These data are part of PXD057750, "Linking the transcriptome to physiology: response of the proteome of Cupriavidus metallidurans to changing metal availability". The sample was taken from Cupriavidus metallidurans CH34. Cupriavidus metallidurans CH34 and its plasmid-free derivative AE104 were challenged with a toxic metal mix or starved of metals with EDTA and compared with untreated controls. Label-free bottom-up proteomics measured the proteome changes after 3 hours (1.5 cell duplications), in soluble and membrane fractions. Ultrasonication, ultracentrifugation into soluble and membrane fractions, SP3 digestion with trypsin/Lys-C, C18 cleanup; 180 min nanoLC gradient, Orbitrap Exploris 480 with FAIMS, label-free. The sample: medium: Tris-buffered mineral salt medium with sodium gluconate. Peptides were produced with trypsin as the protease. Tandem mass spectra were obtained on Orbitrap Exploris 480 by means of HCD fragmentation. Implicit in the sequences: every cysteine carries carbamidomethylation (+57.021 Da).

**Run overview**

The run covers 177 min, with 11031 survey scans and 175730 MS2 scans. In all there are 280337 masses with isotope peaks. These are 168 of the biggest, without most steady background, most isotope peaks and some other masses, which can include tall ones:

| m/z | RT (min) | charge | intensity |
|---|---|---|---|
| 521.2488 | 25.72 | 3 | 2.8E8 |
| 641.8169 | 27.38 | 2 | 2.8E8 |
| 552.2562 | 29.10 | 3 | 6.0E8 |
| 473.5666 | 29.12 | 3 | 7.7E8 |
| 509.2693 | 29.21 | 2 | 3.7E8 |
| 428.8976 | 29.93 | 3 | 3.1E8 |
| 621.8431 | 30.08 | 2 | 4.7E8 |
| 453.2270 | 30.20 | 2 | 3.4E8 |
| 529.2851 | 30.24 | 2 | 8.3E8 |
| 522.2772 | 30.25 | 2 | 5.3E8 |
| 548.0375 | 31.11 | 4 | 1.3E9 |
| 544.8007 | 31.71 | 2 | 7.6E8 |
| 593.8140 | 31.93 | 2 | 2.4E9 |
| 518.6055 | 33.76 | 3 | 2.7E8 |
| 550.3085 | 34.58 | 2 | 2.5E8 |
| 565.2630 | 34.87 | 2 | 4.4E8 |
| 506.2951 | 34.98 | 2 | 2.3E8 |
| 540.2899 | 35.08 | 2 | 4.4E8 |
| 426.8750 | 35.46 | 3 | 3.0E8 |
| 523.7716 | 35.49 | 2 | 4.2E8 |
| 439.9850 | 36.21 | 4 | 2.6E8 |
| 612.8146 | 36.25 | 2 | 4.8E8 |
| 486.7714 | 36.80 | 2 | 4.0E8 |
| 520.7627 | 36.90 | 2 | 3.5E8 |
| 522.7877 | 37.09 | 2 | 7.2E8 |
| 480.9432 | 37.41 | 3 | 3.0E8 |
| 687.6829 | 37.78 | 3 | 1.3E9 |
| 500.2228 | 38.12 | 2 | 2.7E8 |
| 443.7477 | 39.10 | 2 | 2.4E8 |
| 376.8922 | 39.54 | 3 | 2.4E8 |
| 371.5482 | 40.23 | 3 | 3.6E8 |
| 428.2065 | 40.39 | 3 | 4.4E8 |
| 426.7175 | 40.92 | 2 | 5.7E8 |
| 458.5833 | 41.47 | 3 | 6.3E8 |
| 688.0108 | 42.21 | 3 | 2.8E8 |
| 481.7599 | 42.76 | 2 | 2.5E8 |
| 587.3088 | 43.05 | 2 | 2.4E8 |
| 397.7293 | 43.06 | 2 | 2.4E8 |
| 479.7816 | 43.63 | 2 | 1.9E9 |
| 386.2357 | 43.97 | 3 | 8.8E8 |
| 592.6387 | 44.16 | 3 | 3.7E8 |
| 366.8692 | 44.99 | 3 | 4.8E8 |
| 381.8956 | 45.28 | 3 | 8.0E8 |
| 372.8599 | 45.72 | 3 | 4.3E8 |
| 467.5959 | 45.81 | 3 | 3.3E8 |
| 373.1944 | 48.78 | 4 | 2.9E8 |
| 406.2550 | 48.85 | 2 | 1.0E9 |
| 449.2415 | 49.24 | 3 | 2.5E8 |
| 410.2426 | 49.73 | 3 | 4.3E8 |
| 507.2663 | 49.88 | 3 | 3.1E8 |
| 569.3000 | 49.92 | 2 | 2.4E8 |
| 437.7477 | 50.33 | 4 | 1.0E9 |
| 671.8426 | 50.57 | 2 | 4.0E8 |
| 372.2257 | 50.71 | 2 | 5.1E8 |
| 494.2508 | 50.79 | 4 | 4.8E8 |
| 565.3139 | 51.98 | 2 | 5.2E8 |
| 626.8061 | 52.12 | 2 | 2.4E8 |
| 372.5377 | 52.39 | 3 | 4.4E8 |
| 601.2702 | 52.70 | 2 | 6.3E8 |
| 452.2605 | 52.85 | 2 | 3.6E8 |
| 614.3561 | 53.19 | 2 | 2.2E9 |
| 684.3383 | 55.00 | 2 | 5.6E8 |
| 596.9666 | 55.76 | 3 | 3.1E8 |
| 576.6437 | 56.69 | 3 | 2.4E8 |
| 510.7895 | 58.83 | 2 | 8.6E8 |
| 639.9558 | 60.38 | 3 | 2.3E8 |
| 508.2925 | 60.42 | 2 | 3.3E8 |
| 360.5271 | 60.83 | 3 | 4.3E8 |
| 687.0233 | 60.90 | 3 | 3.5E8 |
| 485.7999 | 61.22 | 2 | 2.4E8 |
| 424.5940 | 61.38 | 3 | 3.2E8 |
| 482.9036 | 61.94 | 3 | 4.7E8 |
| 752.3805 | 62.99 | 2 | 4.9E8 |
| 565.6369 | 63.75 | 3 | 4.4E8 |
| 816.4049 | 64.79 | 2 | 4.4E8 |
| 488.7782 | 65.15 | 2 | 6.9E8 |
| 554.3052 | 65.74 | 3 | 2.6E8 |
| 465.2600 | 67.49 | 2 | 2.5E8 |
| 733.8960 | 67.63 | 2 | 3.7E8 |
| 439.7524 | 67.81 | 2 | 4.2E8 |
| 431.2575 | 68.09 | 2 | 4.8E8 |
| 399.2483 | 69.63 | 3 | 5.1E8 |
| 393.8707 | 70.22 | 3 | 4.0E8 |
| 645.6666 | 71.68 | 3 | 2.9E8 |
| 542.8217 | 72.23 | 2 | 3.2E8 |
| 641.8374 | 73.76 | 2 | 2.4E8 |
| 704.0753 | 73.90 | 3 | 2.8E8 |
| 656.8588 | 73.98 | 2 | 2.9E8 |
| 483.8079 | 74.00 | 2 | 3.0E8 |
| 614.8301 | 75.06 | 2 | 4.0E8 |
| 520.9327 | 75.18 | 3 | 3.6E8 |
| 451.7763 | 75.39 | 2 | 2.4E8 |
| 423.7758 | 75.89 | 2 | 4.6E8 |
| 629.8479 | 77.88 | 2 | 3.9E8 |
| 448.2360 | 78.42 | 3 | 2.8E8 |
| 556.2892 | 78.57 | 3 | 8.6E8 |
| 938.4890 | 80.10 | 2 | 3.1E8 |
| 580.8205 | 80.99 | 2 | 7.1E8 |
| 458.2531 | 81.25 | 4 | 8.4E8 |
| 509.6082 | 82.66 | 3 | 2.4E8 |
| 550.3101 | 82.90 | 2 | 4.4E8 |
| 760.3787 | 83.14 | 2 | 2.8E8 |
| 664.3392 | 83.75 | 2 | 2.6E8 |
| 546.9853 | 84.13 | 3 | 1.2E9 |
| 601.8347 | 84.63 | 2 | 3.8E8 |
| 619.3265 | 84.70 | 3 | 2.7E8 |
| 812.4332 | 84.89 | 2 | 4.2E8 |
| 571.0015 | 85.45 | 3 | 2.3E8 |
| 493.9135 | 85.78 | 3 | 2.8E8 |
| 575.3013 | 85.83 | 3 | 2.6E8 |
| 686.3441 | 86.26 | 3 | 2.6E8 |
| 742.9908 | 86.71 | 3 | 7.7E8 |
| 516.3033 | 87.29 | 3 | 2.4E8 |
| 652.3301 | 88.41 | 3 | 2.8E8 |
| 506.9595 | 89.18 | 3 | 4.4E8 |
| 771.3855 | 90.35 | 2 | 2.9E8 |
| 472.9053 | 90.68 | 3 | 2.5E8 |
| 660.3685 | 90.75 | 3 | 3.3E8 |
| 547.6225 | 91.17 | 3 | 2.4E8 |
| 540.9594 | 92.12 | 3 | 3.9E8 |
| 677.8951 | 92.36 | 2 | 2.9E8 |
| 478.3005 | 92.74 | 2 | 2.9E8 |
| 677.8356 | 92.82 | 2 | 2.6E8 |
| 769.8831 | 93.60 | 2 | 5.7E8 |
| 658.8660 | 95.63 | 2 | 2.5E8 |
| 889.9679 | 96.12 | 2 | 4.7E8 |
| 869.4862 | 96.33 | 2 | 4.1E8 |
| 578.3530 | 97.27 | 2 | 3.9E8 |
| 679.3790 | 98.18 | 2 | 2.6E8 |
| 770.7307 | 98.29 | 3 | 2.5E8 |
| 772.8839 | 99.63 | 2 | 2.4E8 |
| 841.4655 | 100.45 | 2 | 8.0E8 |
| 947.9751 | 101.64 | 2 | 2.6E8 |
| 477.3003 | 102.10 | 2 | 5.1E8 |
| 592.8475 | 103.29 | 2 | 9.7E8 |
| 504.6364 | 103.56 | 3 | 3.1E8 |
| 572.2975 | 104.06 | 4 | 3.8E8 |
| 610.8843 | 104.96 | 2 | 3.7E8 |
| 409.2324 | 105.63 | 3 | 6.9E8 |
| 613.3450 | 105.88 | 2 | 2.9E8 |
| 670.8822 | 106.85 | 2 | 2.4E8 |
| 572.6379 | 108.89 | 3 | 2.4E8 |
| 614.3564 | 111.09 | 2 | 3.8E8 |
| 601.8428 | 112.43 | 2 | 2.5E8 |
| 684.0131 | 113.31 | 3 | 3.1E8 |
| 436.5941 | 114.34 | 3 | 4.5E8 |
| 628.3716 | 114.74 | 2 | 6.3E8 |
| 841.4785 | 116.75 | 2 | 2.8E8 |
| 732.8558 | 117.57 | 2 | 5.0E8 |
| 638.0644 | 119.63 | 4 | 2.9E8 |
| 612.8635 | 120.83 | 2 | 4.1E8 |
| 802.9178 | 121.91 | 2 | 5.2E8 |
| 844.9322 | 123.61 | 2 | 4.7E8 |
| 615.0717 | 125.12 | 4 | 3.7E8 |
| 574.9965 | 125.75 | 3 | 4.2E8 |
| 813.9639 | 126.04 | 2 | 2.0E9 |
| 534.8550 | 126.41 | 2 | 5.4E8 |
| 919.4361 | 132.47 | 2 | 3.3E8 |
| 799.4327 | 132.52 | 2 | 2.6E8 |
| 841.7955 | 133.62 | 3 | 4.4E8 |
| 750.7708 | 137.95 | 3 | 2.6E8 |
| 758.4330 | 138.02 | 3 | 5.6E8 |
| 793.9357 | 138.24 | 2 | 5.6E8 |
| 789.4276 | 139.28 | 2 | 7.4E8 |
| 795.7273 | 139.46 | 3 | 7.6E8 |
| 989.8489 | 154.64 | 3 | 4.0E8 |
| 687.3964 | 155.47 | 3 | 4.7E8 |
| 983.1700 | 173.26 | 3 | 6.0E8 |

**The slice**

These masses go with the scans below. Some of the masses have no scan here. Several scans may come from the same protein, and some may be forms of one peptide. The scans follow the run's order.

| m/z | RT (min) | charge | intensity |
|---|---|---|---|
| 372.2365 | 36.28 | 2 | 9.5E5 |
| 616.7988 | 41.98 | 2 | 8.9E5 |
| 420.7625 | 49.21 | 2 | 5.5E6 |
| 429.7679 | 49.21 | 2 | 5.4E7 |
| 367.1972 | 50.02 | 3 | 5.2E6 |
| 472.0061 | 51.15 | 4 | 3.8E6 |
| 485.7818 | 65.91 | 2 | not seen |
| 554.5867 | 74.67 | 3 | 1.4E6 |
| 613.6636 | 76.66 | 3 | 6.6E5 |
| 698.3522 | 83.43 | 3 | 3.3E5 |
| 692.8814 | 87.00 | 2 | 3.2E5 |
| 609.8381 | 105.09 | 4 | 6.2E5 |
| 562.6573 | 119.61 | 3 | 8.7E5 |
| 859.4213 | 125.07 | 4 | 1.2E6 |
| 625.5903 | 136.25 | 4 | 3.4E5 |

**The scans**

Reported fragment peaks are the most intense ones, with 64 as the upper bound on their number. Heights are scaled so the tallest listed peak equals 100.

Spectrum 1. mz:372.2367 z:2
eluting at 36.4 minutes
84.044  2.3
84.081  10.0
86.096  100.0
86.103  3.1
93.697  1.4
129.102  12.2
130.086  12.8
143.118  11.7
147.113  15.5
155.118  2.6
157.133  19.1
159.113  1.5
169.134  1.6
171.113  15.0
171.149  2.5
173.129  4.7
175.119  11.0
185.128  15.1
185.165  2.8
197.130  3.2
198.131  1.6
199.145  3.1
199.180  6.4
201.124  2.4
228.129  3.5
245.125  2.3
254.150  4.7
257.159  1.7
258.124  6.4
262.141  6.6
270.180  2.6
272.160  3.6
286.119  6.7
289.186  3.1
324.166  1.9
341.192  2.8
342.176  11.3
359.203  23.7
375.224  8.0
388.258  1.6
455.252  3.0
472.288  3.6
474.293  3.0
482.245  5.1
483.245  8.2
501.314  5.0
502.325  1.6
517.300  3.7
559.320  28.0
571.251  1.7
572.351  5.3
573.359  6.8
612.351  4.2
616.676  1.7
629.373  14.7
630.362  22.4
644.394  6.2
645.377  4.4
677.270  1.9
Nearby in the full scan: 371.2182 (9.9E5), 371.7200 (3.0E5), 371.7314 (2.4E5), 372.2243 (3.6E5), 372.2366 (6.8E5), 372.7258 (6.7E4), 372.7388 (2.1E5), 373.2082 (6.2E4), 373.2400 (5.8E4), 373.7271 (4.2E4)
Match: VAVVLDK, probability 0.99
Labelled peaks:
84.044  2.3 "?"
84.081  10.0 "K-NH3 immonium"
86.096  100.0 "L/I immonium"
86.103  3.1 "?"
93.697  1.4 "?"
129.102  12.2 "y1-H2O"
130.086  12.8 "y1-NH3"
143.118  11.7 "a2"
147.113  15.5 "y1"
155.118  2.6 "?"
157.133  19.1 "?"
159.113  1.5 "?"
169.134  1.6 "?"
171.113  15.0 "b2"
171.149  2.5 "?"
173.129  4.7 "?"
175.119  11.0 "?"
185.128  15.1 "?"
185.165  2.8 "?"
197.130  3.2 "?"
198.131  1.6 "?"
199.145  3.1 "?"
199.180  6.4 "?"
201.124  2.4 "?"
228.129  3.5 "?"
245.125  2.3 "?"
254.150  4.7 "?"
257.159  1.7 "?"
258.124  6.4 "?"
262.141  6.6 "y2"
270.180  2.6 "b3"
272.160  3.6 "?"
286.119  6.7 "?"
289.186  3.1 "?"
324.166  1.9 "?"
341.192  2.8 "?"
342.176  11.3 "?"
359.203  23.7 "?"
375.224  8.0 "y3"
388.258  1.6 "?"
455.252  3.0 "?"
472.288  3.6 "?"
474.293  3.0 "y4"
482.245  5.1 "?"
483.245  8.2 "?"
501.314  5.0 "?"
502.325  1.6 "?"
517.300  3.7 "?"
559.320  28.0 "?"
571.251  1.7 "?"
572.351  5.3 "?"
573.359  6.8 "y5"
612.351  4.2 "?"
616.676  1.7 "?"
629.373  14.7 "?"
630.362  22.4 "?"
644.394  6.2 "y6"
645.377  4.4 "?"
677.270  1.9 "?"

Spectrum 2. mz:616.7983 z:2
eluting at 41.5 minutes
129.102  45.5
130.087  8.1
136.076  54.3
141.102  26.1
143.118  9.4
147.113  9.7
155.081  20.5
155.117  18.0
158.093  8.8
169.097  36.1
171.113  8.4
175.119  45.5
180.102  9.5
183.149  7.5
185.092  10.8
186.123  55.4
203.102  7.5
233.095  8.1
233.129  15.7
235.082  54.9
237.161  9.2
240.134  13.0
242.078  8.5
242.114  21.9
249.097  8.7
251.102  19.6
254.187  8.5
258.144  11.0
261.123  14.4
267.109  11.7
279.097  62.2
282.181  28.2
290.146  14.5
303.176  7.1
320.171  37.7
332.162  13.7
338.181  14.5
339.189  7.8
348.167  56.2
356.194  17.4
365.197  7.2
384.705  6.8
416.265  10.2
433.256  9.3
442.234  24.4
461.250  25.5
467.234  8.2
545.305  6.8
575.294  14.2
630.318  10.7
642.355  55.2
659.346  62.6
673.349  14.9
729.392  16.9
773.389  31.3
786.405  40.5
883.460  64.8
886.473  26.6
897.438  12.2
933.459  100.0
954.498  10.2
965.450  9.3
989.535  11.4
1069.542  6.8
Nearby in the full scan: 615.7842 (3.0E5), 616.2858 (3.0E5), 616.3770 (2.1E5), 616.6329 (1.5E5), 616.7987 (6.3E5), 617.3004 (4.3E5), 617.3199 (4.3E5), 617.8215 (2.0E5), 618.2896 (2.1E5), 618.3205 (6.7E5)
Match: YDAPGSPELAGR, probability 0.99
Labelled peaks:
129.102  45.5 "?"
130.087  8.1 "?"
136.076  54.3 "Y immonium"
141.102  26.1 "?"
143.118  9.4 "?"
147.113  9.7 "?"
155.081  20.5 "?"
155.117  18.0 "?"
158.093  8.8 "y1-NH3"
169.097  36.1 "?"
171.113  8.4 "?"
175.119  45.5 "y1"
180.102  9.5 "?"
183.149  7.5 "?"
185.092  10.8 "?"
186.123  55.4 "?"
203.102  7.5 "?"
233.095  8.1 "?"
233.129  15.7 "?"
235.082  54.9 "?"
237.161  9.2 "?"
240.134  13.0 "?"
242.078  8.5 "?"
242.114  21.9 "int PGS"
249.097  8.7 "?"
251.102  19.6 "a2"
254.187  8.5 "?"
258.144  11.0 "?"
261.123  14.4 "?"
267.109  11.7 "?"
279.097  62.2 "b2"
282.181  28.2 "?"
290.146  14.5 "?"
303.176  7.1 "y3"
320.171  37.7 "?"
332.162  13.7 "?"
338.181  14.5 "?"
339.189  7.8 "?"
348.167  56.2 "?"
356.194  17.4 "y7-H2O^2+"
365.197  7.2 "y7^2+"
384.705  6.8 "y8-H2O^2+"
416.265  10.2 "y4"
433.256  9.3 "?"
442.234  24.4 "y9^2+"
461.250  25.5 "?"
467.234  8.2 "?"
545.305  6.8 "y5"
575.294  14.2 "?"
630.318  10.7 "?"
642.355  55.2 "y6"
659.346  62.6 "?"
673.349  14.9 "?"
729.392  16.9 "y7"
773.389  31.3 "?"
786.405  40.5 "y8"
883.460  64.8 "y9"
886.473  26.6 "?"
897.438  12.2 "?"
933.459  100.0 "?"
954.498  10.2 "y10"
965.450  9.3 "?"
989.535  11.4 "?"
1069.542  6.8 "y11"

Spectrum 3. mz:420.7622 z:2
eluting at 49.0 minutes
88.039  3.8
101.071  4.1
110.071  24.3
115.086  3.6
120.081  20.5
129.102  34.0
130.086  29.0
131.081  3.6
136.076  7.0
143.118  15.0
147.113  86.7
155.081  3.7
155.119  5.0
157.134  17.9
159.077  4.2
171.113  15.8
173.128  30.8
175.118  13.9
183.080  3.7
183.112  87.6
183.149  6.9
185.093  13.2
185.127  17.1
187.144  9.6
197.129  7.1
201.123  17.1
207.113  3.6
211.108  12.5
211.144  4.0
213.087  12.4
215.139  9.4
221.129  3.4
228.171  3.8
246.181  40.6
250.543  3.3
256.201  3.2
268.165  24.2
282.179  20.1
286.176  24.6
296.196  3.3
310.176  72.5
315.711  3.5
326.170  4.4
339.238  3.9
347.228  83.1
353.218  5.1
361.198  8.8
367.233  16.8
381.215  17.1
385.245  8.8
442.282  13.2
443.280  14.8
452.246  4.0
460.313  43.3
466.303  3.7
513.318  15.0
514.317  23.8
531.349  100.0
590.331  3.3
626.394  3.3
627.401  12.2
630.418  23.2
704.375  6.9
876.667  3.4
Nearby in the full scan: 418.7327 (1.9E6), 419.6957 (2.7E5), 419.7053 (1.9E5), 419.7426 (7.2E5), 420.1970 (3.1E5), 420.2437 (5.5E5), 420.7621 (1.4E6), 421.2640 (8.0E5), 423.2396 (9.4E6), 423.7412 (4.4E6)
Match: (-18.01)-EVVAITVK, probability 0.75; something unlisted, probability 0.25
Labelled peaks:
88.039  3.8 "?"
101.071  4.1 "?"
110.071  24.3 "?"
115.086  3.6 "?"
120.081  20.5 "?"
129.102  34.0 "y1-H2O"
130.086  29.0 "y1-NH3"
131.081  3.6 "?"
136.076  7.0 "?"
143.118  15.0 "int VA-CO"
147.113  86.7 "y1"
155.081  3.7 "?"
155.119  5.0 "?"
157.134  17.9 "int AI-CO"
159.077  4.2 "?"
171.113  15.8 "int VA"
173.128  30.8 "int TV-CO"
175.118  13.9 "?"
183.080  3.7 "?"
183.112  87.6 "a2"
183.149  6.9 "?"
185.093  13.2 "?"
185.127  17.1 "int AI"
187.144  9.6 "int IT-CO"
197.129  7.1 "int IT-H2O"
201.123  17.1 "int TV"
207.113  3.6 "?"
211.108  12.5 "b2"
211.144  4.0 "?"
213.087  12.4 "?"
215.139  9.4 "int IT"
221.129  3.4 "?"
228.171  3.8 "y2-H2O"
246.181  40.6 "y2"
250.543  3.3 "?"
256.201  3.2 "?"
268.165  24.2 "int AIT-H2O"
282.179  20.1 "a3"
286.176  24.6 "int AIT"
296.196  3.3 "?"
310.176  72.5 "b3"
315.711  3.5 "y6^2+"
326.170  4.4 "?"
339.238  3.9 "?"
347.228  83.1 "y3"
353.218  5.1 "a4"
361.198  8.8 "?"
367.233  16.8 "?"
381.215  17.1 "b4"
385.245  8.8 "int VAIT"
442.282  13.2 "?"
443.280  14.8 "?"
452.246  4.0 "?"
460.313  43.3 "y4"
466.303  3.7 "?"
513.318  15.0 "?"
514.317  23.8 "?"
531.349  100.0 "y5"
590.331  3.3 "?"
626.394  3.3 "?"
627.401  12.2 "?"
630.418  23.2 "y6"
704.375  6.9 "?"
876.667  3.4 "?"

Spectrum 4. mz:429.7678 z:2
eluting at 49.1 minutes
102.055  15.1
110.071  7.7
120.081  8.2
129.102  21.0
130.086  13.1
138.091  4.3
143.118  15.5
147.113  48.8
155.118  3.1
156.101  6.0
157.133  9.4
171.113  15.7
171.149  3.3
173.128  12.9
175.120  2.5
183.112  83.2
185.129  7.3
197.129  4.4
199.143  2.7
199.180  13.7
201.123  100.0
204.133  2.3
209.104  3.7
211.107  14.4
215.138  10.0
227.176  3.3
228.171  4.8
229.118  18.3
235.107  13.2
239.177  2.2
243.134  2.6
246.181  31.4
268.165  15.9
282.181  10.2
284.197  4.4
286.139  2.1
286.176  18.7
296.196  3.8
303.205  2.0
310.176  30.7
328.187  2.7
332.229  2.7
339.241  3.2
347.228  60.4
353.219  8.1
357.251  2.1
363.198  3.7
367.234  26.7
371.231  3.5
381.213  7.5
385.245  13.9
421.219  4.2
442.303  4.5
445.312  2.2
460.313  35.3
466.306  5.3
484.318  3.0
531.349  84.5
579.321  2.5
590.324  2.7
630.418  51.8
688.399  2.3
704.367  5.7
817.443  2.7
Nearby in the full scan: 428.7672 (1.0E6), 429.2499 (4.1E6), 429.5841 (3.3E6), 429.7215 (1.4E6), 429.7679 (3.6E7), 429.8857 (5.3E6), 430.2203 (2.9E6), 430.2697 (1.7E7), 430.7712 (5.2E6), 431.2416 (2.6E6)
Match: EVVAITVK, probability 0.99
Labelled peaks:
102.055  15.1 "a1"
110.071  7.7 "?"
120.081  8.2 "?"
129.102  21.0 "y1-H2O"
130.086  13.1 "y1-NH3"
138.091  4.3 "?"
143.118  15.5 "int VA-CO"
147.113  48.8 "y1"
155.118  3.1 "?"
156.101  6.0 "?"
157.133  9.4 "int AI-CO"
171.113  15.7 "int VA"
171.149  3.3 "int VV-CO"
173.128  12.9 "?"
175.120  2.5 "?"
183.112  83.2 "?"
185.129  7.3 "int AI"
197.129  4.4 "int IT-H2O"
199.143  2.7 "int VV"
199.180  13.7 "?"
201.123  100.0 "a2"
204.133  2.3 "?"
209.104  3.7 "?"
211.107  14.4 "b2-H2O"
215.138  10.0 "int IT"
227.176  3.3 "?"
228.171  4.8 "y2-H2O"
229.118  18.3 "b2"
235.107  13.2 "?"
239.177  2.2 "?"
243.134  2.6 "?"
246.181  31.4 "y2"
268.165  15.9 "int AIT-H2O"
282.181  10.2 "?"
284.197  4.4 "int VAI"
286.139  2.1 "?"
286.176  18.7 "int AIT"
296.196  3.8 "?"
303.205  2.0 "?"
310.176  30.7 "b3-H2O"
328.187  2.7 "b3"
332.229  2.7 "?"
339.241  3.2 "?"
347.228  60.4 "y3"
353.219  8.1 "?"
357.251  2.1 "?"
363.198  3.7 "?"
367.234  26.7 "?"
371.231  3.5 "?"
381.213  7.5 "b4-H2O"
385.245  13.9 "int VAIT"
421.219  4.2 "?"
442.303  4.5 "y4-H2O"
445.312  2.2 "?"
460.313  35.3 "y4"
466.306  5.3 "?"
484.318  3.0 "?"
531.349  84.5 "y5"
579.321  2.5 "?"
590.324  2.7 "?"
630.418  51.8 "y6"
688.399  2.3 "?"
704.367  5.7 "?"
817.443  2.7 "?"

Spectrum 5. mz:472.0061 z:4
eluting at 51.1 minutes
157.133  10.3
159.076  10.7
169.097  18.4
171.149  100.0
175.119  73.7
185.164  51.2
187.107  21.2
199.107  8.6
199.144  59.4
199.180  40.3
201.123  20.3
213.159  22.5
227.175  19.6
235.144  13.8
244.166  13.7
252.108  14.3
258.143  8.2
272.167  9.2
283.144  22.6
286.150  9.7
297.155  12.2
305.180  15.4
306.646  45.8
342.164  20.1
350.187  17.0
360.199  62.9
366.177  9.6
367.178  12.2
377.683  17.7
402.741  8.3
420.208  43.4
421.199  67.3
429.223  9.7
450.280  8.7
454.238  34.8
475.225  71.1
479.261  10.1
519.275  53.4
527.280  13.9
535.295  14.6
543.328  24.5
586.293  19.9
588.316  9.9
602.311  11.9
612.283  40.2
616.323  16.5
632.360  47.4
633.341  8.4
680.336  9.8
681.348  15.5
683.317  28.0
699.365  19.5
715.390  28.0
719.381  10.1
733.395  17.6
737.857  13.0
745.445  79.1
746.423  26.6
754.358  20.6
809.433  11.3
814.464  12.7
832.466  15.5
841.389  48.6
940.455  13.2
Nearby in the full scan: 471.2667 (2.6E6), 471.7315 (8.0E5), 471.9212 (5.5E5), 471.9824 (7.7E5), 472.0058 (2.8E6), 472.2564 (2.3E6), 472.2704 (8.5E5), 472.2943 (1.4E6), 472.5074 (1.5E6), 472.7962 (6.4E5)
Match: LLNHGPTVLVSAAHN(+0.98)GQR, probability 0.99
Labelled peaks:
157.133  10.3 "?"
159.076  10.7 "int SA"
169.097  18.4 "int VS-H2O"
171.149  100.0 "?"
175.119  73.7 "y1"
185.164  51.2 "int VL-CO"
187.107  21.2 "int VS"
199.107  8.6 "int PT"
199.144  59.4 "?"
199.180  40.3 "a2"
201.123  20.3 "int TV"
213.159  22.5 "int VL"
227.175  19.6 "b2"
235.144  13.8 "?"
244.166  13.7 "?"
252.108  14.3 "int NH"
258.143  8.2 "int VSA"
272.167  9.2 "?"
283.144  22.6 "?"
286.150  9.7 "y2-NH3"
297.155  12.2 "?"
305.180  15.4 "?"
306.646  45.8 "y5^2+"
342.164  20.1 "y6^2+"
350.187  17.0 "?"
360.199  62.9 "y3"
366.177  9.6 "?"
367.178  12.2 "?"
377.683  17.7 "y7^2+"
402.741  8.3 "?"
420.208  43.4 "?"
421.199  67.3 "y8^2+"
429.223  9.7 "?"
450.280  8.7 "?"
454.238  34.8 "?"
475.225  71.1 "y4"
479.261  10.1 "?"
519.275  53.4 "?"
527.280  13.9 "y10^2+"
535.295  14.6 "b5"
543.328  24.5 "?"
586.293  19.9 "?"
588.316  9.9 "?"
602.311  11.9 "?"
612.283  40.2 "y5"
616.323  16.5 "?"
632.360  47.4 "?"
633.341  8.4 "?"
680.336  9.8 "?"
681.348  15.5 "?"
683.317  28.0 "y6"
699.365  19.5 "?"
715.390  28.0 "b7-H2O"
719.381  10.1 "?"
733.395  17.6 "b7"
737.857  13.0 "?"
745.445  79.1 "?"
746.423  26.6 "?"
754.358  20.6 "y7"
809.433  11.3 "?"
814.464  12.7 "?"
832.466  15.5 "b8"
841.389  48.6 "y8"
940.455  13.2 "y9"

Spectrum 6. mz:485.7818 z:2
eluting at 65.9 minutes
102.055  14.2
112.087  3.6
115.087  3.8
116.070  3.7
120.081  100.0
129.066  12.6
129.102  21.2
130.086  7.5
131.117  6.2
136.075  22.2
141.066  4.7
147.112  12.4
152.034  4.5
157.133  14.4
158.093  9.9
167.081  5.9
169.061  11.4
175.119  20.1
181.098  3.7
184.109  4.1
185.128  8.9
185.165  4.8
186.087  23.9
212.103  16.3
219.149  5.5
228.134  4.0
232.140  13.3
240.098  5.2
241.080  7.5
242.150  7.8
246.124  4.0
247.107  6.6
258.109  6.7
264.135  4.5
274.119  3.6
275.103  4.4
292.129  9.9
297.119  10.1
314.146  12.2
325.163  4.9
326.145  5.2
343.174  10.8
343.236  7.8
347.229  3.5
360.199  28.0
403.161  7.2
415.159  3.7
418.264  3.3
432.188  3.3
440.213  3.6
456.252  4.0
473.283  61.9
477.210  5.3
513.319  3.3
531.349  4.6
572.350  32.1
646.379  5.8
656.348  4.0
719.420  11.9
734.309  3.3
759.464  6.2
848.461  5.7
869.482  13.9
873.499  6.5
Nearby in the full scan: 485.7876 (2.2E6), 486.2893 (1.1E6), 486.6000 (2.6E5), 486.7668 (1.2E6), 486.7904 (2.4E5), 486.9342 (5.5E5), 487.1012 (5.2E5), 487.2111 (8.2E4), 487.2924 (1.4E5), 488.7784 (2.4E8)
Match: PNIDLASIK, probability 0.90
Labelled peaks:
102.055  14.2 "?"
112.087  3.6 "?"
115.087  3.8 "?"
116.070  3.7 "?"
120.081  100.0 "?"
129.066  12.6 "?"
129.102  21.2 "y1-H2O"
130.086  7.5 "y1-NH3"
131.117  6.2 "?"
136.075  22.2 "?"
141.066  4.7 "?"
147.112  12.4 "y1"
152.034  4.5 "?"
157.133  14.4 "?"
158.093  9.9 "?"
167.081  5.9 "?"
169.061  11.4 "?"
175.119  20.1 "?"
181.098  3.7 "?"
184.109  4.1 "a2"
185.128  8.9 "?"
185.165  4.8 "?"
186.087  23.9 "?"
212.103  16.3 "b2"
219.149  5.5 "?"
228.134  4.0 "?"
232.140  13.3 "?"
240.098  5.2 "?"
241.080  7.5 "?"
242.150  7.8 "?"
246.124  4.0 "?"
247.107  6.6 "?"
258.109  6.7 "?"
264.135  4.5 "?"
274.119  3.6 "?"
275.103  4.4 "?"
292.129  9.9 "?"
297.119  10.1 "?"
314.146  12.2 "?"
325.163  4.9 "?"
326.145  5.2 "?"
343.174  10.8 "?"
343.236  7.8 "?"
347.229  3.5 "y3"
360.199  28.0 "?"
403.161  7.2 "?"
415.159  3.7 "?"
418.264  3.3 "y4"
432.188  3.3 "?"
440.213  3.6 "b4"
456.252  4.0 "?"
473.283  61.9 "?"
477.210  5.3 "?"
513.319  3.3 "?"
531.349  4.6 "y5"
572.350  32.1 "?"
646.379  5.8 "y6"
656.348  4.0 "?"
719.420  11.9 "?"
734.309  3.3 "?"
759.464  6.2 "y7"
848.461  5.7 "?"
869.482  13.9 "?"
873.499  6.5 "y8"

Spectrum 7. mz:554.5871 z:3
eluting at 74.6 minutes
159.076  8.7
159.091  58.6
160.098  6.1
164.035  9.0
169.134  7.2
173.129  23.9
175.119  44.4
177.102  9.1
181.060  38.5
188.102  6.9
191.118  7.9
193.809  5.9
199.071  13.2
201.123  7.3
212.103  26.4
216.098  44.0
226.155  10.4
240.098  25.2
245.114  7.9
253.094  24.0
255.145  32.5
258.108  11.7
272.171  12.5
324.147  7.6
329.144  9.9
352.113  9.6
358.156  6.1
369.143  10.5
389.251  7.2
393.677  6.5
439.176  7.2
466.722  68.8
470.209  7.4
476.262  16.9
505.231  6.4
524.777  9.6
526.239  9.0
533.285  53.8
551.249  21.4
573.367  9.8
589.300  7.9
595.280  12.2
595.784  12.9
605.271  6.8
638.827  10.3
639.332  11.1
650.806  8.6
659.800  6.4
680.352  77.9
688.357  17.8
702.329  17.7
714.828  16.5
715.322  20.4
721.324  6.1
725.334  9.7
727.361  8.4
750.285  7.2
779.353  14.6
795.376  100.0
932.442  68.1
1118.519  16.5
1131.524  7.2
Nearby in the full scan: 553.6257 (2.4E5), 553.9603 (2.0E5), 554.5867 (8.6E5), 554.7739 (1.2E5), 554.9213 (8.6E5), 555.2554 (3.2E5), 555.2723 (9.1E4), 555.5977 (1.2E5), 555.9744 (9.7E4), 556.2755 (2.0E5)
Match: SQQEAWHDFGGFPR, probability 0.99
Labelled peaks:
159.076  8.7 "?"
159.091  58.6 "W immonium"
160.098  6.1 "?"
164.035  9.0 "?"
169.134  7.2 "?"
173.129  23.9 "?"
175.119  44.4 "y1"
177.102  9.1 "?"
181.060  38.5 "?"
188.102  6.9 "a2"
191.118  7.9 "?"
193.809  5.9 "?"
199.071  13.2 "b2-NH3"
201.123  7.3 "?"
212.103  26.4 "?"
216.098  44.0 "b2"
226.155  10.4 "?"
240.098  25.2 "int QE-H2O"
245.114  7.9 "?"
253.094  24.0 "int HD"
255.145  32.5 "y2-NH3"
258.108  11.7 "int QE"
272.171  12.5 "y2"
324.147  7.6 "int WH"
329.144  9.9 "int QEA"
352.113  9.6 "?"
358.156  6.1 "?"
369.143  10.5 "?"
389.251  7.2 "?"
393.677  6.5 "?"
439.176  7.2 "?"
466.722  68.8 "y8^2+"
470.209  7.4 "?"
476.262  16.9 "y4"
505.231  6.4 "?"
524.777  9.6 "?"
526.239  9.0 "?"
533.285  53.8 "y5"
551.249  21.4 "y9-NH3^2+"
573.367  9.8 "?"
589.300  7.9 "?"
595.280  12.2 "y10^2+"
595.784  12.9 "y10^2+ iso1"
605.271  6.8 "?"
638.827  10.3 "?"
639.332  11.1 "?"
650.806  8.6 "?"
659.800  6.4 "y11^2+"
680.352  77.9 "y6"
688.357  17.8 "?"
702.329  17.7 "?"
714.828  16.5 "y12-H2O^2+"
715.322  20.4 "y12-NH3^2+"
721.324  6.1 "?"
725.334  9.7 "?"
727.361  8.4 "?"
750.285  7.2 "?"
779.353  14.6 "y13-NH3^2+"
795.376  100.0 "y7"
932.442  68.1 "y8"
1118.519  16.5 "y9"
1131.524  7.2 "?"

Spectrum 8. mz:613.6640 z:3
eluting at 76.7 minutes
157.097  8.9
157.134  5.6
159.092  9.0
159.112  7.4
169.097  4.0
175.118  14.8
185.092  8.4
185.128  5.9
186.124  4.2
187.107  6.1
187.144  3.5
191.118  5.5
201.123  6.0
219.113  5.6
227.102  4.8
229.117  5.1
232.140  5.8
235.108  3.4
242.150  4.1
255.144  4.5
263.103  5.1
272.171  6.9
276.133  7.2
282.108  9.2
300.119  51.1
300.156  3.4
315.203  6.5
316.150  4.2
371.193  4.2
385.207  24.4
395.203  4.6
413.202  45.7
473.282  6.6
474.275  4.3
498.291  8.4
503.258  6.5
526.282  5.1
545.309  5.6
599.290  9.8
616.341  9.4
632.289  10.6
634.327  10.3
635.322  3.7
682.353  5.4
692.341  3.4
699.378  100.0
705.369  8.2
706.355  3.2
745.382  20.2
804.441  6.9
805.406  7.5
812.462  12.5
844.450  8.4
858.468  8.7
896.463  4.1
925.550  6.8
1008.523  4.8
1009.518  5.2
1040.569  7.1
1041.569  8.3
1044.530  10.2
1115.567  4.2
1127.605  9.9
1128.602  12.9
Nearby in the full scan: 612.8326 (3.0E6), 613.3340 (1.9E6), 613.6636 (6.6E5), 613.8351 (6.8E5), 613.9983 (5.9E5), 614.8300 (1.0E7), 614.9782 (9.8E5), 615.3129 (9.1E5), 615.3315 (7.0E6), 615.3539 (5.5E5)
Match: GKPASTPAWVVEAATTPR, probability 0.99
Labelled peaks:
157.097  8.9 "?"
157.134  5.6 "?"
159.092  9.0 "W immonium"
159.112  7.4 "?"
169.097  4.0 "b2-NH3"
175.118  14.8 "y1"
185.092  8.4 "?"
185.128  5.9 "?"
186.124  4.2 "b2"
187.107  6.1 "?"
187.144  3.5 "?"
191.118  5.5 "?"
201.123  6.0 "?"
219.113  5.6 "?"
227.102  4.8 "?"
229.117  5.1 "?"
232.140  5.8 "?"
235.108  3.4 "?"
242.150  4.1 "?"
255.144  4.5 "y2-NH3"
263.103  5.1 "?"
272.171  6.9 "y2"
276.133  7.2 "?"
282.108  9.2 "?"
300.119  51.1 "?"
300.156  3.4 "y6-NH3^2+"
315.203  6.5 "?"
316.150  4.2 "?"
371.193  4.2 "?"
385.207  24.4 "?"
395.203  4.6 "?"
413.202  45.7 "?"
473.282  6.6 "?"
474.275  4.3 "y4"
498.291  8.4 "?"
503.258  6.5 "?"
526.282  5.1 "?"
545.309  5.6 "y5"
599.290  9.8 "?"
616.341  9.4 "y6"
632.289  10.6 "?"
634.327  10.3 "?"
635.322  3.7 "?"
682.353  5.4 "?"
692.341  3.4 "?"
699.378  100.0 "?"
705.369  8.2 "?"
706.355  3.2 "?"
745.382  20.2 "y7"
804.441  6.9 "?"
805.406  7.5 "?"
812.462  12.5 "?"
844.450  8.4 "y8"
858.468  8.7 "?"
896.463  4.1 "b9"
925.550  6.8 "?"
1008.523  4.8 "?"
1009.518  5.2 "?"
1040.569  7.1 "?"
1041.569  8.3 "?"
1044.530  10.2 "?"
1115.567  4.2 "?"
1127.605  9.9 "?"
1128.602  12.9 "?"
Likely interfering peptide: FAGFVAPAYQR, charge 2, m/z 613.82; its peaks: b2 219.11, b3 276.13, y5 634.33, y6 705.37, y7 804.44, y9 1008.52

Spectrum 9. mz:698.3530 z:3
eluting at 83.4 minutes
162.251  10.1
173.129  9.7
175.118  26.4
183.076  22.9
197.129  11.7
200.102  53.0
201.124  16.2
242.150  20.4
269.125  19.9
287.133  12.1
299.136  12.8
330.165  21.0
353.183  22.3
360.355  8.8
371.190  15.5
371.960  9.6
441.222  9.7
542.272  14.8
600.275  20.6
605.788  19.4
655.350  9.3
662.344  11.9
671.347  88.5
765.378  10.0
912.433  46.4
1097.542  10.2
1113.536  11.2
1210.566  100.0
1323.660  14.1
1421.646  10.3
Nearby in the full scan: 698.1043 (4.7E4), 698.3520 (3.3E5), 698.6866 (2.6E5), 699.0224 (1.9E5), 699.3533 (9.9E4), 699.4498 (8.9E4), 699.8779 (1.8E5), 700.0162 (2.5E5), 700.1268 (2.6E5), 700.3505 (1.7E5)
Match: AQSLELQLPSNPCITHRE, probability 0.90
Labelled peaks:
162.251  10.1 "?"
173.129  9.7 "int SL-CO"
175.118  26.4 "?"
183.076  22.9 "b2-NH3"
197.129  11.7 "?"
200.102  53.0 "b2"
201.124  16.2 "int SL"
242.150  20.4 "int LQ"
269.125  19.9 "b3-H2O"
287.133  12.1 "b3"
299.136  12.8 "int PSN"
330.165  21.0 "int SLE"
353.183  22.3 "int ELQ-H2O"
360.355  8.8 "?"
371.190  15.5 "int ELQ"
371.960  9.6 "?"
441.222  9.7 "y3"
542.272  14.8 "y4"
600.275  20.6 "?"
605.788  19.4 "y10^2+"
655.350  9.3 "y5"
662.344  11.9 "?"
671.347  88.5 "?"
765.378  10.0 "?"
912.433  46.4 "y7"
1097.542  10.2 "?"
1113.536  11.2 "?"
1210.566  100.0 "y10"
1323.660  14.1 "y11"
1421.646  10.3 "b13-NH3"

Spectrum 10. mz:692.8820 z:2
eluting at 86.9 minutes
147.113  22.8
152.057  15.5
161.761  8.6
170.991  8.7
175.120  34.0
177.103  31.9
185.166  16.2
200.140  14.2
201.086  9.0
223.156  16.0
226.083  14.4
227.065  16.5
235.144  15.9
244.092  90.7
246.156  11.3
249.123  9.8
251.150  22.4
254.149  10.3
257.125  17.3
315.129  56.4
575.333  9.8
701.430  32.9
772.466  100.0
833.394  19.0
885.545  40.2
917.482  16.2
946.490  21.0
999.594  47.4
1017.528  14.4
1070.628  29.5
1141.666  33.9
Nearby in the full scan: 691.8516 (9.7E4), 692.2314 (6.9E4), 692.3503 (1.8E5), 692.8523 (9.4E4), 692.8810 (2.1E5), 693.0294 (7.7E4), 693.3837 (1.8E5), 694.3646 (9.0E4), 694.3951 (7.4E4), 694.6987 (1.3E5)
Match: DQAANIATQLIAR, probability 0.99
Labelled peaks:
147.113  22.8 "?"
152.057  15.5 "?"
161.761  8.6 "?"
170.991  8.7 "?"
175.120  34.0 "y1"
177.103  31.9 "?"
185.166  16.2 "?"
200.140  14.2 "?"
201.086  9.0 "?"
223.156  16.0 "?"
226.083  14.4 "b2-H2O"
227.065  16.5 "b2-NH3"
235.144  15.9 "?"
244.092  90.7 "b2"
246.156  11.3 "y2"
249.123  9.8 "?"
251.150  22.4 "?"
254.149  10.3 "?"
257.125  17.3 "int AAN"
315.129  56.4 "b3"
575.333  9.8 "?"
701.430  32.9 "y6"
772.466  100.0 "y7"
833.394  19.0 "?"
885.545  40.2 "y8"
917.482  16.2 "?"
946.490  21.0 "?"
999.594  47.4 "y9"
1017.528  14.4 "?"
1070.628  29.5 "y10"
1141.666  33.9 "y11"

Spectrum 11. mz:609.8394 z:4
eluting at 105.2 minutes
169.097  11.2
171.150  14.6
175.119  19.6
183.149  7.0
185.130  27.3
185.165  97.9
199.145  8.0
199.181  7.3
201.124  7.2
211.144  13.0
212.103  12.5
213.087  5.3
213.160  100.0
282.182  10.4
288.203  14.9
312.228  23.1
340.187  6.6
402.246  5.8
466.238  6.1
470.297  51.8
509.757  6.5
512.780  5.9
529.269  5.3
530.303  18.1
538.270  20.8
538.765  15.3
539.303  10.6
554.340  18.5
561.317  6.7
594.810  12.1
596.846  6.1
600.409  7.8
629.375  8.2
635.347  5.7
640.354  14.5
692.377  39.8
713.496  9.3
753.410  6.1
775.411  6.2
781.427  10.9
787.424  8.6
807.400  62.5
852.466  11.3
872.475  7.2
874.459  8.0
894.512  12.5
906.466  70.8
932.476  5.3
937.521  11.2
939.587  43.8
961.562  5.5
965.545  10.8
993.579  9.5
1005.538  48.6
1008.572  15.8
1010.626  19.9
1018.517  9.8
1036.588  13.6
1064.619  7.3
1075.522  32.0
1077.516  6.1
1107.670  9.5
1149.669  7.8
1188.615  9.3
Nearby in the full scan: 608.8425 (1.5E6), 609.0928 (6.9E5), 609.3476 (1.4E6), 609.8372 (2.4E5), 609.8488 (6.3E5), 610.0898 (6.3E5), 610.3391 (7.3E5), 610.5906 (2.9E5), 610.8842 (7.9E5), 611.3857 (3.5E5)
Match: ALAPLREEGVLVIGSGSFTHNLR, probability 0.99
Labelled peaks:
169.097  11.2 "?"
171.150  14.6 "?"
175.119  19.6 "y1"
183.149  7.0 "?"
185.130  27.3 "b2"
185.165  97.9 "?"
199.145  8.0 "?"
199.181  7.3 "?"
201.124  7.2 "?"
211.144  13.0 "?"
212.103  12.5 "?"
213.087  5.3 "?"
213.160  100.0 "?"
282.182  10.4 "int LAP"
288.203  14.9 "y2"
312.228  23.1 "int VLV"
340.187  6.6 "?"
402.246  5.8 "y3"
466.238  6.1 "y8^2+"
470.297  51.8 "?"
509.757  6.5 "y9^2+"
512.780  5.9 "?"
529.269  5.3 "y10-H2O^2+"
530.303  18.1 "?"
538.270  20.8 "y10^2+"
538.765  15.3 "?"
539.303  10.6 "y4"
554.340  18.5 "?"
561.317  6.7 "?"
594.810  12.1 "y11^2+"
596.846  6.1 "?"
600.409  7.8 "?"
629.375  8.2 "?"
635.347  5.7 "y12-H2O^2+"
640.354  14.5 "y5"
692.377  39.8 "y13-NH3^2+"
713.496  9.3 "?"
753.410  6.1 "?"
775.411  6.2 "?"
781.427  10.9 "?"
787.424  8.6 "y6"
807.400  62.5 "?"
852.466  11.3 "?"
872.475  7.2 "?"
874.459  8.0 "y7"
894.512  12.5 "?"
906.466  70.8 "?"
932.476  5.3 "?"
937.521  11.2 "b9"
939.587  43.8 "?"
961.562  5.5 "?"
965.545  10.8 "?"
993.579  9.5 "?"
1005.538  48.6 "?"
1008.572  15.8 "?"
1010.626  19.9 "?"
1018.517  9.8 "y9"
1036.588  13.6 "b10"
1064.619  7.3 "?"
1075.522  32.0 "y10"
1077.516  6.1 "?"
1107.670  9.5 "?"
1149.669  7.8 "b11"
1188.615  9.3 "y11"

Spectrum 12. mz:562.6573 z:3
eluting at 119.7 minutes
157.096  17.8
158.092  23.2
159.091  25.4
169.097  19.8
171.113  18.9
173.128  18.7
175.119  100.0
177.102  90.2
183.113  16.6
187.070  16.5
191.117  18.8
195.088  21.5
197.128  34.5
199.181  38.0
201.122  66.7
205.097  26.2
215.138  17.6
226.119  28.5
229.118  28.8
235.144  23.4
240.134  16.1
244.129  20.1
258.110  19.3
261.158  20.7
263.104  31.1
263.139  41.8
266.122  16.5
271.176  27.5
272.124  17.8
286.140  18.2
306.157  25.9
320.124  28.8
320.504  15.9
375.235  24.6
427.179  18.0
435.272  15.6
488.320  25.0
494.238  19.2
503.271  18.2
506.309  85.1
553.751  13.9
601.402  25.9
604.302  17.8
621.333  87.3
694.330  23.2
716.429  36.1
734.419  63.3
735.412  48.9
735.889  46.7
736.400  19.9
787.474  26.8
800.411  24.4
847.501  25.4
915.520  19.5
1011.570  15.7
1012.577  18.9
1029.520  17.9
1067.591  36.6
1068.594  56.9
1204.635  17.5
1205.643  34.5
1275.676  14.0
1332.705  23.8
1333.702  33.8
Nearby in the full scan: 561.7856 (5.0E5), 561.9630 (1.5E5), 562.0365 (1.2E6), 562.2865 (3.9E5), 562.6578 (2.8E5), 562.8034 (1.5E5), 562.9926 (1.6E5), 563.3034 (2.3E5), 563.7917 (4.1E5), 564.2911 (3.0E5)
Match: VYLIGAGPGAADLITVR, probability 0.99
Labelled peaks:
157.096  17.8 "?"
158.092  23.2 "y1-NH3"
159.091  25.4 "?"
169.097  19.8 "?"
171.113  18.9 "?"
173.128  18.7 "?"
175.119  100.0 "y1"
177.102  90.2 "?"
183.113  16.6 "?"
187.070  16.5 "?"
191.117  18.8 "?"
195.088  21.5 "?"
197.128  34.5 "?"
199.181  38.0 "?"
201.122  66.7 "?"
205.097  26.2 "?"
215.138  17.6 "?"
226.119  28.5 "?"
229.118  28.8 "?"
235.144  23.4 "a2"
240.134  16.1 "?"
244.129  20.1 "?"
258.110  19.3 "?"
261.158  20.7 "?"
263.104  31.1 "?"
263.139  41.8 "b2"
266.122  16.5 "?"
271.176  27.5 "?"
272.124  17.8 "?"
286.140  18.2 "?"
306.157  25.9 "?"
320.124  28.8 "?"
320.504  15.9 "?"
375.235  24.6 "y3"
427.179  18.0 "?"
435.272  15.6 "?"
488.320  25.0 "y4"
494.238  19.2 "?"
503.271  18.2 "?"
506.309  85.1 "?"
553.751  13.9 "?"
601.402  25.9 "y5"
604.302  17.8 "?"
621.333  87.3 "?"
694.330  23.2 "?"
716.429  36.1 "y6"
734.419  63.3 "?"
735.412  48.9 "?"
735.889  46.7 "?"
736.400  19.9 "?"
787.474  26.8 "y7"
800.411  24.4 "?"
847.501  25.4 "?"
915.520  19.5 "y9"
1011.570  15.7 "?"
1012.577  18.9 "y10"
1029.520  17.9 "?"
1067.591  36.6 "?"
1068.594  56.9 "?"
1204.635  17.5 "?"
1205.643  34.5 "?"
1275.676  14.0 "?"
1332.705  23.8 "?"
1333.702  33.8 "?"
Likely interfering peptide: AGFDGVEVHGAHGYLLDAFLR, charge 4, m/z 561.78; its peaks: y3 435.27, y4 506.31, y5 621.33, y6 734.42, y7 847.50, y9 1067.59, y11 1275.68, y12 1332.71

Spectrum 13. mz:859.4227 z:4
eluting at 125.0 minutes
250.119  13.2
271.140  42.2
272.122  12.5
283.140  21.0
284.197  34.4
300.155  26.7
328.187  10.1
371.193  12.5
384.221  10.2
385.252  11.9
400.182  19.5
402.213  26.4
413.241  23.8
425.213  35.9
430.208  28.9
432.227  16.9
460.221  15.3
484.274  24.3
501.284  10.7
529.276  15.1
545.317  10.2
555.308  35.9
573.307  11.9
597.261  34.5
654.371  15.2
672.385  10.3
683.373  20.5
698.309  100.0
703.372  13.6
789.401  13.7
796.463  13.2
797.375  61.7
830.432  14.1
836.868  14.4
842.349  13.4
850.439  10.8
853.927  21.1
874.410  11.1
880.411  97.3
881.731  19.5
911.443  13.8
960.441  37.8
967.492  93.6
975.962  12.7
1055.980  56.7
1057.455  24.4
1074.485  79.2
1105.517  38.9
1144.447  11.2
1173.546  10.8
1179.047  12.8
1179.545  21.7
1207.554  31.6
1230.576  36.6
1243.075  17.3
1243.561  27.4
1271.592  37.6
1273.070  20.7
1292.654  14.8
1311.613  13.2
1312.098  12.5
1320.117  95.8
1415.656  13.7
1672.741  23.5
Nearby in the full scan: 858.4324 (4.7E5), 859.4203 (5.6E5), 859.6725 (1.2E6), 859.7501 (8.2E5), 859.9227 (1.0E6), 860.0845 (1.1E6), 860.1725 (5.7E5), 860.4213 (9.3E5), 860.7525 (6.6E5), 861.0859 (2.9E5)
Match: ALVEAAQIPGAGFVCEDEERPLDHGAWMPLR, probability 0.99
Labelled peaks:
250.119  13.2 "?"
271.140  42.2 "int AAQ"
272.122  12.5 "?"
283.140  21.0 "int PGAG"
284.197  34.4 "b3"
300.155  26.7 "int VEA"
328.187  10.1 "?"
371.193  12.5 "int VEAA"
384.221  10.2 "?"
385.252  11.9 "y3"
400.182  19.5 "int EAAQ"
402.213  26.4 "?"
413.241  23.8 "b4"
425.213  35.9 "?"
430.208  28.9 "int PGAGF"
432.227  16.9 "?"
460.221  15.3 "?"
484.274  24.3 "b5"
501.284  10.7 "?"
529.276  15.1 "int PGAGFV"
545.317  10.2 "?"
555.308  35.9 "b6"
573.307  11.9 "?"
597.261  34.5 "?"
654.371  15.2 "?"
672.385  10.3 "?"
683.373  20.5 "b7"
698.309  100.0 "?"
703.372  13.6 "?"
789.401  13.7 "y13^2+"
796.463  13.2 "b8"
797.375  61.7 "?"
830.432  14.1 "y7"
836.868  14.4 "?"
842.349  13.4 "?"
850.439  10.8 "?"
853.927  21.1 "y14^2+"
874.410  11.1 "?"
880.411  97.3 "y23^3+"
881.731  19.5 "?"
911.443  13.8 "y15^2+"
960.441  37.8 "?"
967.492  93.6 "y8"
975.962  12.7 "y16^2+"
1055.980  56.7 "y17^2+"
1057.455  24.4 "?"
1074.485  79.2 "?"
1105.517  38.9 "y18^2+"
1144.447  11.2 "?"
1173.546  10.8 "?"
1179.047  12.8 "y19^2+"
1179.545  21.7 "y19^2+ iso1"
1207.554  31.6 "y20^2+"
1230.576  36.6 "?"
1243.075  17.3 "y21^2+"
1243.561  27.4 "?"
1271.592  37.6 "y22^2+"
1273.070  20.7 "?"
1292.654  14.8 "y11"
1311.613  13.2 "y23-NH3^2+"
1312.098  12.5 "?"
1320.117  95.8 "y23^2+"
1415.656  13.7 "?"
1672.741  23.5 "?"
Likely interfering peptide: MGTGLLVTELM(+15.99)GQGVNYVTGDYSR, charge 3, m/z 859.75; its peaks: y3 425.21, b5 460.22, b6 573.31, y5 597.26, y6 698.31, y7 797.38, y8 960.44, y9 1074.49, y11 1230.58, y13 1415.66

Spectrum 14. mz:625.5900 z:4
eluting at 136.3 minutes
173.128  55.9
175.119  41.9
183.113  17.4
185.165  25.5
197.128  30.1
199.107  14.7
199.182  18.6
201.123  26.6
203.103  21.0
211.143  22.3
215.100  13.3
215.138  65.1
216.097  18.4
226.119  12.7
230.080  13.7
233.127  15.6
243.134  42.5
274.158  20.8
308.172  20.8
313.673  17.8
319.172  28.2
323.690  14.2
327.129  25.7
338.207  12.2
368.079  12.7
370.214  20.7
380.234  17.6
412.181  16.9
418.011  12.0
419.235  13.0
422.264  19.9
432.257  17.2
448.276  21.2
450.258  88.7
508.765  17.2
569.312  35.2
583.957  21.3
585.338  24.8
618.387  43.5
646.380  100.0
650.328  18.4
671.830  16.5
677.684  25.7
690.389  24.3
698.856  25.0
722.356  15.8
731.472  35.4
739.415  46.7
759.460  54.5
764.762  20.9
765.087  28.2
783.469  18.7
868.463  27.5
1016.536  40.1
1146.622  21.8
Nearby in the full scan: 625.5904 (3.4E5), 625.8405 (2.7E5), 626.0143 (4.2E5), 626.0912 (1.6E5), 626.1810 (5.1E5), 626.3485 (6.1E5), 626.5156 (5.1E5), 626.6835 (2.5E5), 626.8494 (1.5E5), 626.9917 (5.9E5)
Match: ELLLPLAHGLTPNDFELGHLSGR, probability 0.90
Labelled peaks:
173.128  55.9 "?"
175.119  41.9 "y1"
183.113  17.4 "?"
185.165  25.5 "?"
197.128  30.1 "?"
199.107  14.7 "?"
199.182  18.6 "?"
201.123  26.6 "?"
203.103  21.0 "?"
211.143  22.3 "?"
215.100  13.3 "?"
215.138  65.1 "a2"
216.097  18.4 "?"
226.119  12.7 "?"
230.080  13.7 "?"
233.127  15.6 "?"
243.134  42.5 "b2"
274.158  20.8 "?"
308.172  20.8 "int HGL"
313.673  17.8 "y6^2+"
319.172  28.2 "y3"
323.690  14.2 "?"
327.129  25.7 "int PND"
338.207  12.2 "b3-H2O"
368.079  12.7 "?"
370.214  20.7 "y7^2+"
380.234  17.6 "?"
412.181  16.9 "?"
418.011  12.0 "?"
419.235  13.0 "?"
422.264  19.9 "?"
432.257  17.2 "y4"
448.276  21.2 "?"
450.258  88.7 "?"
508.765  17.2 "?"
569.312  35.2 "y5"
583.957  21.3 "y16^3+"
585.338  24.8 "?"
618.387  43.5 "?"
646.380  100.0 "?"
650.328  18.4 "?"
671.830  16.5 "?"
677.684  25.7 "y19^3+"
690.389  24.3 "?"
698.856  25.0 "?"
722.356  15.8 "?"
731.472  35.4 "?"
739.415  46.7 "y7"
759.460  54.5 "?"
764.762  20.9 "?"
765.087  28.2 "?"
783.469  18.7 "?"
868.463  27.5 "y8"
1016.536  40.1 "?"
1146.622  21.8 "?"
Likely interfering peptide: RHGVPVIVDNTVATPYLLRPFEHGADIVVHSLTK, charge 6, m/z 626.01; its peaks: y4 448.28, b4 450.26, y5 585.34, b6 646.38, b7 759.46, y7 783.47

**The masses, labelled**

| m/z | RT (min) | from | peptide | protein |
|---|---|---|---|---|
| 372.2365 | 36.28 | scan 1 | VAVVLDK | Flavin reductase-like, FMN-binding protein (Q1LJ25) |
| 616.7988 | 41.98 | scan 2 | YDAPGSPELAGR | Extradiol ring-cleavage dioxygenase, class III enzyme, subunit B (Catalytic subunit) (Q1LHV3) |
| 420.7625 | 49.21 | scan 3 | (-18.01)-EVVAITVK (uncertain) | Copper-binding protein (Q1LRB8), if the peptide is right |
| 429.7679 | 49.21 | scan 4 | EVVAITVK | Copper-binding protein (Q1LRB8) |
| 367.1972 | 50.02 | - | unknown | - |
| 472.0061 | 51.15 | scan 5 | LLNHGPTVLVSAAHN(+0.98)GQR | Flavin reductase-like, FMN-binding protein (Q1LJ25) |
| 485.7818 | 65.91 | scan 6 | PNIDLASIK | Copper-binding protein (Q1LRB8) |
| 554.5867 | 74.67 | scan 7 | SQQEAWHDFGGFPR | Extradiol ring-cleavage dioxygenase, class III enzyme, subunit B (Catalytic subunit) (Q1LHV3) |
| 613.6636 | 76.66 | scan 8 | GKPASTPAWVVEAATTPR | cysG |
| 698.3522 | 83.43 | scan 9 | AQSLELQLPSNPCITHRE | pdxK |
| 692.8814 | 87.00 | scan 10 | DQAANIATQLIAR | cysG |
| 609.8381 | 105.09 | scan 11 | ALAPLREEGVLVIGSGSFTHNLR | Extradiol ring-cleavage dioxygenase, class III enzyme, subunit B (Catalytic subunit) (Q1LHV3) |
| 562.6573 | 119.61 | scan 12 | VYLIGAGPGAADLITVR | cysG |
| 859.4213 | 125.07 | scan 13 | ALVEAAQIPGAGFVCEDEERPLDHGAWMPLR | Extradiol ring-cleavage dioxygenase, class III enzyme, subunit B (Catalytic subunit) (Q1LHV3) |
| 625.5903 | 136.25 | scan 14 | ELLLPLAHGLTPNDFELGHLSGR | pdxK |

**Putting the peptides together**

- Scans 1 and 5: 2 peptides of Flavin reductase-like, FMN-binding protein (Rmet_2978, Q1LJ25). These scans cover residues 16-33 and 51-57 of its 205 residues.
- Scans 2, 7, 11 and 13: 4 peptides of Extradiol ring-cleavage dioxygenase, class III enzyme, subunit B (Catalytic subunit) (Rmet_3401, Q1LHV3). These scans cover residues 61-74, 81-92, 95-125 and 155-177 of its 296 residues.
- Scans 4 and 6: 2 peptides of Copper-binding protein (Rmet_0422, Q1LRB8). These scans cover residues 172-180 and 191-198 of its 203 residues. Scan 3 may belong here too.
- Scans 8, 10 and 12: 3 peptides of uroporphyrinogen-III C-methyltransferase (cysG, Q1LJJ2). These scans cover residues 12-28 and 176-206 of its 254 residues.
- Scans 9 and 14: 2 peptides of Pyridoxine/pyridoxal/pyridoxamine kinase (pdxK, Q1LFU5). These scans cover residues 147-169 and 271-288 of its 288 residues.